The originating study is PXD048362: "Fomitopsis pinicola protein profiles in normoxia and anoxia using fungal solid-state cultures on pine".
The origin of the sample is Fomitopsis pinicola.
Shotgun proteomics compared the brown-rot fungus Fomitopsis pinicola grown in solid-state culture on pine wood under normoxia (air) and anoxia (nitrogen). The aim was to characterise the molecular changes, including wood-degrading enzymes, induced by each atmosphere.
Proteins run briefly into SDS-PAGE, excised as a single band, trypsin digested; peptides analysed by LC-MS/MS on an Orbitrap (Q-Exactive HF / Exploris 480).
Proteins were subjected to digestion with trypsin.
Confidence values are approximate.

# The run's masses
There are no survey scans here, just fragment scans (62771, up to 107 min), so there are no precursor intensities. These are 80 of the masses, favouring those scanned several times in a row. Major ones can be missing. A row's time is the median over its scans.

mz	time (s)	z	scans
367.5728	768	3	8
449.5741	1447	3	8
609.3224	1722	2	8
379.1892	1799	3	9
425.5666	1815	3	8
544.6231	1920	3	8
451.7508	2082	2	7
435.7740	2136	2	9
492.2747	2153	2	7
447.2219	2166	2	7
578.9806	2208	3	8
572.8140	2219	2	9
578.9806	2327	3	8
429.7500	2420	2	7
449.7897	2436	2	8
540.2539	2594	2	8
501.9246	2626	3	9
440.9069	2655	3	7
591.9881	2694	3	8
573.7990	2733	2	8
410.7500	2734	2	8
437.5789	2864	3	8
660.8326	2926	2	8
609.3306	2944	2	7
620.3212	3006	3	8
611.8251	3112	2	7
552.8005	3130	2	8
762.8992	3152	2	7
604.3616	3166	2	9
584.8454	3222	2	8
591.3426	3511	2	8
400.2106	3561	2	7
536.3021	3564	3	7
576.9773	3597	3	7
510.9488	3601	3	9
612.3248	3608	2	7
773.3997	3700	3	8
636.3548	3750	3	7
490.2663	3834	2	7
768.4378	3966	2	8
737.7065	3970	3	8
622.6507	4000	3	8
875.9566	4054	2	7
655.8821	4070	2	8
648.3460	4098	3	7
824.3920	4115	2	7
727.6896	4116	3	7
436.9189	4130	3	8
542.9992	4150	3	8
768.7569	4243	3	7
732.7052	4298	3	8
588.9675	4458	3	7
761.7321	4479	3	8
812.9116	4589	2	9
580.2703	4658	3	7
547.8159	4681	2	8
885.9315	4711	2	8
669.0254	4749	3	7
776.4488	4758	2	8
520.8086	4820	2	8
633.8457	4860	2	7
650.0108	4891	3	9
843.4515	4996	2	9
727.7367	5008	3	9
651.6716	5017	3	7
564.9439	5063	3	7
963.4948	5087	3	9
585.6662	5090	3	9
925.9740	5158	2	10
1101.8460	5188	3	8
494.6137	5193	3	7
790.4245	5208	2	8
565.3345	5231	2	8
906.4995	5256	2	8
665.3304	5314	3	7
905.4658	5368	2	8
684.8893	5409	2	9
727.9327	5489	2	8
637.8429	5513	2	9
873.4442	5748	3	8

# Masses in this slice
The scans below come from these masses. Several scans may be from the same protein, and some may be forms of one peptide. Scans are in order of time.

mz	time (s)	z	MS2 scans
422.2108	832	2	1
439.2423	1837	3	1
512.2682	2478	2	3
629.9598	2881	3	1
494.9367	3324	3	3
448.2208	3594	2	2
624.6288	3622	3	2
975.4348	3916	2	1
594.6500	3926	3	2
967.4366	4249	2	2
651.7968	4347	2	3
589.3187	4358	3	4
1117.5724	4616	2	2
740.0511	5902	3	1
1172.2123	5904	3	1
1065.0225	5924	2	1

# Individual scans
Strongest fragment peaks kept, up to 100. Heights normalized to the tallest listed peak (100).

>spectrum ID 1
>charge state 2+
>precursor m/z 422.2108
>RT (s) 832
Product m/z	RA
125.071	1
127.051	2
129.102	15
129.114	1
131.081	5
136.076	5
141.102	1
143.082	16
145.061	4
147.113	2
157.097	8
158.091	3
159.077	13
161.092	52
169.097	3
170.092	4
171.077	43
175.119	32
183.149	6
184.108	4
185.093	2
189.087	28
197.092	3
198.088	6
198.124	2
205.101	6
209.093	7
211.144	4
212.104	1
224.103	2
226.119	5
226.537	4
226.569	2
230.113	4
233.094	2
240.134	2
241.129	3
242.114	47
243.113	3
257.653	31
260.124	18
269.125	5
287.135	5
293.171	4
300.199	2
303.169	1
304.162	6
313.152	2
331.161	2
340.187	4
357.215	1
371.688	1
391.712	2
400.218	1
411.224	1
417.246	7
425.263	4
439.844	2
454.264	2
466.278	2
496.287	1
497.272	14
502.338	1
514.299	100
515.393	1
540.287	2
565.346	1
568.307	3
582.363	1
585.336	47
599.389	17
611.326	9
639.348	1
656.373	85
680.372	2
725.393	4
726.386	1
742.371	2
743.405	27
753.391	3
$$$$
Possible peptides:
  TMADHLR, probability 0.90
From: Phosphotransferase (FOMPIDRAFT_1023050, S8EAM8, Fomitopsis schrenkii)
Annotation: imm. R (129.11); y1-NH3 (158.09); y1 (175.12); a2 (205.10); b2 (233.09); y6 2+ (371.69); y3 (425.26); y4 (540.29); y5 (611.33); y6 (742.37)
Likely interfering peptide: TSAAPIER [z=2] - b2 (189.09); b3 (260.12); y2 (304.16); b4 (331.16); y3 (417.25); y4 (514.30); y5 (585.34); y6 (656.37); y7 (743.41)

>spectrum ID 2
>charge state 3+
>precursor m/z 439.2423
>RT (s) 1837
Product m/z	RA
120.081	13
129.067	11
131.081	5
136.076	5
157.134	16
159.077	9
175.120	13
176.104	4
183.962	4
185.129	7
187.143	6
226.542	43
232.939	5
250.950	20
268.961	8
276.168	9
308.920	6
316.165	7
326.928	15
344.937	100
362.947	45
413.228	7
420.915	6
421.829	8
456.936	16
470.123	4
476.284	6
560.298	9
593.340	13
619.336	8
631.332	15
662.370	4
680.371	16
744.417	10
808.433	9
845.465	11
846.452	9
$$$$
Possible peptides:
  LATGQTLAFHTR, probability 0.99
From: Phosphotransferase (FOMPIDRAFT_1023050, S8EAM8, Fomitopsis schrenkii)
Annotation: imm. F (120.08); a2 (157.13); y1 (175.12); b2 (185.13); y2 (276.17); y3 (413.23); y4 (560.30); y5 (631.33); y6 (744.42); y7 (845.47)

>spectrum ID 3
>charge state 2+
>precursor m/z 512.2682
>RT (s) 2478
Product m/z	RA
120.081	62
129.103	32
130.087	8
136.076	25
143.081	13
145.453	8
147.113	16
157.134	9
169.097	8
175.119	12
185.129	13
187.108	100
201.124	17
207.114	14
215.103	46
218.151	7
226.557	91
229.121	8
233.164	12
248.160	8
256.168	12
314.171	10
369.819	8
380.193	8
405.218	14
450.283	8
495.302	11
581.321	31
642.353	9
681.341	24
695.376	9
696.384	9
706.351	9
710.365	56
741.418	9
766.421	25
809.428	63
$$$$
Possible peptides:
  DVVEMFRK, probability 0.99
From: Phosphotransferase (FOMPIDRAFT_1023050, S8EAM8, Fomitopsis schrenkii)
Annotation: imm. F (120.08); y1-H2O (129.10); y1-NH3 (130.09); y1 (147.11); a2 (187.11); b2 (215.10); b3 (314.17); y6 2+ (405.22); y3 (450.28); y4 (581.32); y5 (710.37); y6 (809.43)

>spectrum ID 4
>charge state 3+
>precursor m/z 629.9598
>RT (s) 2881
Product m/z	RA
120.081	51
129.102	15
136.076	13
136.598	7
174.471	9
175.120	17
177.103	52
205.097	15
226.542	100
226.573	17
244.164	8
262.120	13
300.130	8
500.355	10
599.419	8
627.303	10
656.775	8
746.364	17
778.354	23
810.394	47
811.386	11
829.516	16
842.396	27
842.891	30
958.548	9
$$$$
Possible peptides:
  GFGASNTEGRDVVEM[+15.9949]FR, probability 0.90
From: Phosphotransferase (FOMPIDRAFT_1023050, S8EAM8, Fomitopsis schrenkii)
Annotation: imm. F (120.08); y1 (175.12); a2 (177.10); b2 (205.10); b3 (262.12); y10 2+ (627.30); y15-CH4SO 2+ (810.39); y15 2+ (842.40); y15 2+ isotope (842.89)

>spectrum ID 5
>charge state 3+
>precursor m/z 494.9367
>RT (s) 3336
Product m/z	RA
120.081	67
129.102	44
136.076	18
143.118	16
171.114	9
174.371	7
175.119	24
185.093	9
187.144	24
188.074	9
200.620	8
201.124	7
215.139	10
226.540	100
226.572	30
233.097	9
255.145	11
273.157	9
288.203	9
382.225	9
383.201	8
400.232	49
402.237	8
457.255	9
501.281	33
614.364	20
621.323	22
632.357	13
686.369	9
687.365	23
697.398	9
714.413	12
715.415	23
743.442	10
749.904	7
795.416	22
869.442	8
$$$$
Possible peptides:
  KYESLFTLTPQR, probability 0.99
From: Phosphotransferase (FOMPIDRAFT_1023050, S8EAM8, Fomitopsis schrenkii)
Annotation: imm. F (120.08); imm. Y (136.08); y1 (175.12); TL-CO internal (187.14); y3 2+ (200.62); SL internal (201.12); TL internal (215.14); y3-NH3 (383.20); y3 (400.23); y4 (501.28); y5 (614.36); b5 (621.32); y6-H2O (697.40); y6 (715.42); b7 (869.44)

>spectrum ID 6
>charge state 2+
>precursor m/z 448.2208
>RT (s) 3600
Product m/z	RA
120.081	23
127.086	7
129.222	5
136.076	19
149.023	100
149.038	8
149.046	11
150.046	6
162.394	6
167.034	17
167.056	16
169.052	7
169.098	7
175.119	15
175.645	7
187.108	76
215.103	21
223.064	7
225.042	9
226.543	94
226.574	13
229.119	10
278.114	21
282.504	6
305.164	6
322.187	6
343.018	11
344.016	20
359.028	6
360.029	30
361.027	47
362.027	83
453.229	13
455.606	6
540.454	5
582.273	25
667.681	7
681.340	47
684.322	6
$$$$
Compared with scan 3, this peptide measures about 128.09 Da lighter. Recurring here: scan 3's b2. Moved by the same mass: scan 3's y3 to 322.19 (y2 here), y4 to 453.23 (y3 here), y5 to 582.27 (y4 here), y6 to 681.34 (y5 here).
Possible peptides:
  DVVEMFR, probability 0.99
From: Phosphotransferase (FOMPIDRAFT_1023050, S8EAM8, Fomitopsis schrenkii)
Annotation: imm. F (120.08); y1 (175.12); a2 (187.11); b2 (215.10); y2-NH3 (305.16); y2 (322.19); y3 (453.23); y4 (582.27); y5 (681.34)

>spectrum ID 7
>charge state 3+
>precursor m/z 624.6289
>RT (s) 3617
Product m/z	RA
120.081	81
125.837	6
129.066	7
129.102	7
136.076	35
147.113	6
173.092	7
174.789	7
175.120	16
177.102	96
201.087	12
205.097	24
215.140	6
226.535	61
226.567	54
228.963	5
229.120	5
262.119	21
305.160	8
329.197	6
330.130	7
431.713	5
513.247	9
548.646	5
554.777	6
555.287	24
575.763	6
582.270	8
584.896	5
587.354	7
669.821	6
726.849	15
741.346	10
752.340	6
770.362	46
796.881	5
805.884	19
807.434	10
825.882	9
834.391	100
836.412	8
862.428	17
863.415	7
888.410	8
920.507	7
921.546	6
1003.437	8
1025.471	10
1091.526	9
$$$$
Compared with scan 4, this peptide measures about 15.99 Da lighter. Shared peaks include scan 4's b2, b3 and y1. Shifted by that mass, divided by the ion's charge: that scan's y15 2+ to 834.39.
Possible peptides:
  GFGASNTEGRDVVEMFR, probability 0.99
From: Phosphotransferase (FOMPIDRAFT_1023050, S8EAM8, Fomitopsis schrenkii)
Annotation: imm. F (120.08); GA internal (129.07); y1 (175.12); a2 (177.10); b2 (205.10); VE internal (229.12); b3 (262.12); y2-NH3 (305.16); y9 2+ (554.78); y4 (582.27); y11 2+ (669.82); y12 2+ (726.85); y13 2+ (770.36); y14-H2O 2+ (796.88); y14 2+ (805.88); y15-NH3 2+ (825.88); y15 2+ (834.39); y9-NH3 (1091.53)

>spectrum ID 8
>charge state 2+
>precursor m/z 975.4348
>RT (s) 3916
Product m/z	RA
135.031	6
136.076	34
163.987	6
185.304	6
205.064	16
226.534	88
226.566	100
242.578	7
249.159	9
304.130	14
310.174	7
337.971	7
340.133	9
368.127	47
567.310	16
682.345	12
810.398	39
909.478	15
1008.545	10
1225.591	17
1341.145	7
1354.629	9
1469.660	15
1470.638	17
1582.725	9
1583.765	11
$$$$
Possible peptides:
  M[+15.9949]GYLDEGC[+57.0215]VVGADGSLYK, probability 0.99
From: Phosphotransferase (FOMPIDRAFT_1023050, S8EAM8, Fomitopsis schrenkii)
Annotation: imm. Y (136.08); b2 (205.06); b3-CH4SO (304.13); y2 (310.17); a3 (340.13); b3 (368.13); y5 (567.31); y6 (682.35); y8 (810.40); y9 (909.48); y10 (1008.55); y12 (1225.59); y13 (1354.63); y14 (1469.66); y15 (1582.73)

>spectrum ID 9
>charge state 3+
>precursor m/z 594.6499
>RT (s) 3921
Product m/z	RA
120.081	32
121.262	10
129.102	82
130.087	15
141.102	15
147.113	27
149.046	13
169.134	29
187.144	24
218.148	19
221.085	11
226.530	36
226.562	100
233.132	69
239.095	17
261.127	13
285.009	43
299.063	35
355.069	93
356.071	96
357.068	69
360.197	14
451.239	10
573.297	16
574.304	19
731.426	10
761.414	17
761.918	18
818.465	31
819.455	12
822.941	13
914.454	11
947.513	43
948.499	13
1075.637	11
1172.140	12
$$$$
Possible peptides:
  M[+15.9949]IVEAFKESLETGLAK, probability 0.90
From: Phosphotransferase (FOMPIDRAFT_1023050, S8EAM8, Fomitopsis schrenkii)
Annotation: imm. F (120.08); y1-H2O (129.10); y1-NH3 (130.09); y1 (147.11); y2 (218.15); a2 (233.13); b2 (261.13); b3 (360.20); y7 (731.43); y14 2+ (761.41); y14 2+ isotope (761.92); y8 (818.47); y9 (947.51)

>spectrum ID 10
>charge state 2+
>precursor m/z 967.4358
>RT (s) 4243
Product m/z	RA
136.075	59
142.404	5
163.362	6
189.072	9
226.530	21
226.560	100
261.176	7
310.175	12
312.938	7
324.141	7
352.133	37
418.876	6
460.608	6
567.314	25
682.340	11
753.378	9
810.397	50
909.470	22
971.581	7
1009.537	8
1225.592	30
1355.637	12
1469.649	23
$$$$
Compared with scan 8, the neutral mass is about 16.00 Da lighter. Recurring here: scan 8's y2, y5, y6, y8, y9, y12 and y14. Moved by the same mass: that scan's b2 to 189.07, b3 to 352.13.
Possible peptides:
  MGYLDEGC[+57.0215]VVGADGSLYK, probability 0.99
From: Phosphotransferase (FOMPIDRAFT_1023050, S8EAM8, Fomitopsis schrenkii)
Annotation: imm. Y (136.08); b2 (189.07); y2 (310.18); a3 (324.14); b3 (352.13); y5 (567.31); y6 (682.34); y7 (753.38); y8 (810.40); y9 (909.47); y12 (1225.59); y14 (1469.65)

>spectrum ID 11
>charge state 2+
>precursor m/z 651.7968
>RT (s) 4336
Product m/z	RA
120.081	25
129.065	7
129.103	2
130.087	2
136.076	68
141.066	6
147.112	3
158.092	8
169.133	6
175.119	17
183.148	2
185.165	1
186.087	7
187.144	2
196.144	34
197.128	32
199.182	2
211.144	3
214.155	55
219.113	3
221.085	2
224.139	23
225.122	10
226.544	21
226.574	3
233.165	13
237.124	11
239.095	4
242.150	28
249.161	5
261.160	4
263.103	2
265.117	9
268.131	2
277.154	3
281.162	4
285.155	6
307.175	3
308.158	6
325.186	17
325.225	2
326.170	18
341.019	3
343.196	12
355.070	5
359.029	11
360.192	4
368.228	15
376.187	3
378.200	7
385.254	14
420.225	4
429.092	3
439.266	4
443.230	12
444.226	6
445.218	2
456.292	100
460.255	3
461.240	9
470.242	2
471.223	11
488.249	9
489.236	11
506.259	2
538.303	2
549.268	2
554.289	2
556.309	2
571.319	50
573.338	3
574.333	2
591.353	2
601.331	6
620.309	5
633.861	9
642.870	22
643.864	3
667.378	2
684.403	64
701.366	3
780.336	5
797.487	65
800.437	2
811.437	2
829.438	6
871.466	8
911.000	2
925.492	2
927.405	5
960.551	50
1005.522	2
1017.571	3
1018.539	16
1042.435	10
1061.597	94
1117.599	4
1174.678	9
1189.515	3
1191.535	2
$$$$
Possible peptides:
  LFDFC[+57.0215]AEC[+57.0215]LK, probability 0.90
From: Phosphotransferase (FOMPIDRAFT_1023050, S8EAM8, Fomitopsis schrenkii)
Annotation: imm. F (120.08); y1-H2O (129.10); y1-NH3 (130.09); y1 (147.11); a2 (233.17); b2 (261.16); b3 (376.19); y3 (420.23); y4 (549.27); y5 (620.31); y6 (780.34); y7 (927.41); y8 (1042.44); y9 (1189.52)
Likely interfering peptide: QLTYLIDAPLR [z=2] - y1 (175.12); b2 (242.15); b3 (343.20); y3 (385.25); y4 (456.29); b4 (506.26); y5 (571.32); y6 (684.40); y7 (797.49); y8 (960.55); y9 (1061.60); y10 (1174.68)

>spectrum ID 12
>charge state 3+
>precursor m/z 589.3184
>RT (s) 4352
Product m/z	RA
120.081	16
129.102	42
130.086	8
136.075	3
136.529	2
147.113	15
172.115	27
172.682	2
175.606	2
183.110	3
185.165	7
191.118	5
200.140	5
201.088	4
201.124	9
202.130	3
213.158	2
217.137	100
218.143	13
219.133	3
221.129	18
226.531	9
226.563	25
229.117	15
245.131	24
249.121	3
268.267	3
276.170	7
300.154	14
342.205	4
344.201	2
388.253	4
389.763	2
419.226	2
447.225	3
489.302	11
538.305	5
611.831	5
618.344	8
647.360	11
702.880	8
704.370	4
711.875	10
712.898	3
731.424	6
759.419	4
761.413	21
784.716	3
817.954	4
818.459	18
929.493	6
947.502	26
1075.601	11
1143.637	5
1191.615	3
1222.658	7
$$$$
Compared with scan 9, the neutral mass is about 15.99 Da lighter. The peaks in common include scan 9's y1, y7, y8, y9 and y14 2+. Moved by the same mass: scan 9's b2 to 245.13, b3 to 344.20.
Possible peptides:
  MIVEAFKESLETGLAK, probability 0.99
From: Phosphotransferase (FOMPIDRAFT_1023050, S8EAM8, Fomitopsis schrenkii)
Annotation: imm. F (120.08); y1-H2O (129.10); y1-NH3 (130.09); y1 (147.11); IV-CO internal (185.17); y2-H2O (200.14); EA internal (201.09); y2-NH3 (201.12); IV internal (213.16); a2 (217.14); VE internal (229.12); b2 (245.13); FK internal (276.17); VEA internal (300.15); b3 (344.20); y4 (388.25); VEAF internal (447.23); y5 (489.30); y10 2+ (538.31); y11 2+ (611.83); y6 (618.34); y12 2+ (647.36); y13-H2O 2+ (702.88); y13 2+ (711.88); y7 (731.42); y14 2+ (761.41); y15 2+ (817.95); y8 (818.46); y9-H2O (929.49); y9 (947.50); y10 (1075.60); y11 (1222.66)

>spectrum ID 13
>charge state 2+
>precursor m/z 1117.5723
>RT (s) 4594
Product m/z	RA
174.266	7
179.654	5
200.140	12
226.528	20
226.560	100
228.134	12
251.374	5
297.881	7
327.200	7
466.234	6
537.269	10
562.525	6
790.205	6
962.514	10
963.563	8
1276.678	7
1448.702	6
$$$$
Possible peptides:
  NIVTTNAEDGSGIGAAIIAAM[+15.9949]TK, probability 0.60
From: Phosphotransferase (FOMPIDRAFT_1023050, S8EAM8, Fomitopsis schrenkii), if the peptide is right
Annotation: a2 (200.14); b2 (228.13); b3 (327.20); y4 (466.23); y5 (537.27); y14 (1276.68)

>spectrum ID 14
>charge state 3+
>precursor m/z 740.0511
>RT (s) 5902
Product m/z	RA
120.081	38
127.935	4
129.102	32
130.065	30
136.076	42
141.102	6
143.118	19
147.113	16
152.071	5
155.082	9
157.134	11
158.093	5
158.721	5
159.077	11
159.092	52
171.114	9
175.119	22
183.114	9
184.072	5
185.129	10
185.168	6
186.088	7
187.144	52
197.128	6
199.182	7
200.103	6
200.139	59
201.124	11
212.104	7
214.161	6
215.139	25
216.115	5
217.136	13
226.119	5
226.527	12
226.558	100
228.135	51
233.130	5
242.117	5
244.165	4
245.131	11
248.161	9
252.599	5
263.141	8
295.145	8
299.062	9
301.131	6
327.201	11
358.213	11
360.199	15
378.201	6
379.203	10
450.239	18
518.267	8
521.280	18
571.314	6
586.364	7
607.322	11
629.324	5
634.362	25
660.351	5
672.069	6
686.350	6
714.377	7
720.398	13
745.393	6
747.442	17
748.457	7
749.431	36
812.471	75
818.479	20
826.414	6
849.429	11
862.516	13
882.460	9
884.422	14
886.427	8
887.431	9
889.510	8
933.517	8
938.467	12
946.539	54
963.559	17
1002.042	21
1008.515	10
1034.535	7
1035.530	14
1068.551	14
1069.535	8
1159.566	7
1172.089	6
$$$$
Possible peptides:
  NIVTTNAEDGSGIGAAIIAAMTK, probability 0.99
From: Phosphotransferase (FOMPIDRAFT_1023050, S8EAM8, Fomitopsis schrenkii)
Annotation: y1-H2O (129.10); y1 (147.11); GAA internal (200.10); a2 (200.14); b2 (228.14); y2 (248.16); b3 (327.20); y3 (379.20); y4 (450.24); y5 (521.28); y6 (634.36); b7 (714.38); y7 (747.44); y8 (818.48); y19-NH3 2+ (887.43); y9 (889.51); y10 (946.54)

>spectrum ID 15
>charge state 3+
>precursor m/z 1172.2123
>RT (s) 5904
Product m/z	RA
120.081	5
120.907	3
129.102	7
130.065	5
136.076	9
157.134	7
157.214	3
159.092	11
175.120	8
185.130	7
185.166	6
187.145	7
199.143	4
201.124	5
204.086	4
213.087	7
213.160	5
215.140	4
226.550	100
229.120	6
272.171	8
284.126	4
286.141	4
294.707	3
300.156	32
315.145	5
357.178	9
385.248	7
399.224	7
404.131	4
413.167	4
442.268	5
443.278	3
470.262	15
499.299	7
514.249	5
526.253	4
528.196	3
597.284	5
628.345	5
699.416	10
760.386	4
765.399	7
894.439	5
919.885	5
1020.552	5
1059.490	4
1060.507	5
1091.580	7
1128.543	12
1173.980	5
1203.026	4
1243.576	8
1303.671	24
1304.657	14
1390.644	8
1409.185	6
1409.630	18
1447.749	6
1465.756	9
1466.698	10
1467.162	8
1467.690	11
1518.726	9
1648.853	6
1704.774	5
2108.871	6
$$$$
Possible peptides:
  IAN[+0.9840]LGIDPDAEIAINC[+57.0215]EWGAFDSFEHENLPR, probability 0.60
  IANLGIDPDAEIAIN[+0.9840]C[+57.0215]EWGAFDSFEHENLPR, probability 0.25
From: Phosphotransferase (FOMPIDRAFT_1023050, S8EAM8, Fomitopsis schrenkii)
Annotation for the leading candidate: imm. F (120.08); a2 (157.13); imm. W (159.09); y1 (175.12); b2 (185.13); y2 (272.17); PDA internal (284.13); N[+0.9840]LG internal (286.14); b3 (300.16); WGA internal (315.15); ENL internal (357.18); N[+0.9840]LGI internal (399.22); PDAE internal (413.17); a5 (442.27); b5 (470.26); y4 (499.30); PDAEI internal (526.25); y5 (628.35); y6 (765.40); y7 (894.44); y9 (1128.54); y10 (1243.58); y11 (1390.64); y13 (1518.73); y14 (1704.77)

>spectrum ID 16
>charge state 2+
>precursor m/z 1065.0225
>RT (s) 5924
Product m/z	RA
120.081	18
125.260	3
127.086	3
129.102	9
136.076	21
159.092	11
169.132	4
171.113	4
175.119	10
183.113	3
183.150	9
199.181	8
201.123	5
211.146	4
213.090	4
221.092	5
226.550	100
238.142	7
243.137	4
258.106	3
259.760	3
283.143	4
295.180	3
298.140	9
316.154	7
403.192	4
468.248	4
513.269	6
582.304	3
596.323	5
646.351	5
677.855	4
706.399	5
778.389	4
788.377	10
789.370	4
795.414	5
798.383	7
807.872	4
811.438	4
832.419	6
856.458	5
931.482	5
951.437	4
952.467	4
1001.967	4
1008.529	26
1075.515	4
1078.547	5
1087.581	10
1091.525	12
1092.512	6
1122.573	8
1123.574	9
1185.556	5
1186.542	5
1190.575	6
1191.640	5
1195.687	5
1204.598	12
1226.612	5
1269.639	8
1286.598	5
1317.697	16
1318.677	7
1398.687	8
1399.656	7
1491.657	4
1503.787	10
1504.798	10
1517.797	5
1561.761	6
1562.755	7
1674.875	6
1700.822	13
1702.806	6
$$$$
Possible peptides:
  DSILPLGFTFSYPC[+57.0215]LQDR, probability 0.90
From: Phosphotransferase (FOMPIDRAFT_1023050, S8EAM8, Fomitopsis schrenkii)
Annotation: imm. F (120.08); imm. Y (136.08); y1 (175.12); b3-H2O (298.14); b3 (316.15); y4-H2O (513.27); y6 (788.38); y7 (951.44); y9 (1185.56); y10 (1286.60); y14 (1700.82)
Likely interfering peptide: YGISFYEFNPLGGGFFTGR [z=2] - b2 (221.09); y10 (1008.53); y11 (1122.57); y12 (1269.64); y13 (1398.69); y14 (1561.76)

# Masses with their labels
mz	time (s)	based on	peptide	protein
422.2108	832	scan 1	TMADHLR	Phosphotransferase (S8EAM8)
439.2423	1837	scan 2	LATGQTLAFHTR	Phosphotransferase (S8EAM8)
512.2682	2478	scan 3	DVVEMFRK	Phosphotransferase (S8EAM8)
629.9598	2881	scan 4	GFGASNTEGRDVVEM[+15.9949]FR	Phosphotransferase (S8EAM8)
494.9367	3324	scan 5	KYESLFTLTPQR	Phosphotransferase (S8EAM8)
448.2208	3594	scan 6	DVVEMFR	Phosphotransferase (S8EAM8)
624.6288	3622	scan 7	GFGASNTEGRDVVEMFR	Phosphotransferase (S8EAM8)
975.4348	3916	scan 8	M[+15.9949]GYLDEGC[+57.0215]VVGADGSLYK	Phosphotransferase (S8EAM8)
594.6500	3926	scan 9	M[+15.9949]IVEAFKESLETGLAK	Phosphotransferase (S8EAM8)
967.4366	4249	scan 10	MGYLDEGC[+57.0215]VVGADGSLYK	Phosphotransferase (S8EAM8)
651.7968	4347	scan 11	LFDFC[+57.0215]AEC[+57.0215]LK	Phosphotransferase (S8EAM8)
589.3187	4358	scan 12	MIVEAFKESLETGLAK	Phosphotransferase (S8EAM8)
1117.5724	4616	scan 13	NIVTTNAEDGSGIGAAIIAAM[+15.9949]TK (uncertain)	Phosphotransferase (S8EAM8), if the peptide is right
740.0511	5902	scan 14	NIVTTNAEDGSGIGAAIIAAMTK	Phosphotransferase (S8EAM8)
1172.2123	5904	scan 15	IAN[+0.9840]LGIDPDAEIAINC[+57.0215]EWGAFDSFEHENLPR (site uncertain)	Phosphotransferase (S8EAM8)
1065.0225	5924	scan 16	DSILPLGFTFSYPC[+57.0215]LQDR	Phosphotransferase (S8EAM8)

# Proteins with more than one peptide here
- Scans 1, 2, 3, 4, 5, 6, 7, 8, 9, 10, 11, 12, 14, 15 and 16: 12 peptides of Phosphotransferase (FOMPIDRAFT_1023050, S8EAM8, Fomitopsis schrenkii). These scans cover residues 13-24, 38-56, 59-74, 142-151, 166-183, 195-212, 268-298, 423-440 and 463-485 of its 496 residues. Scan 13 may belong here too.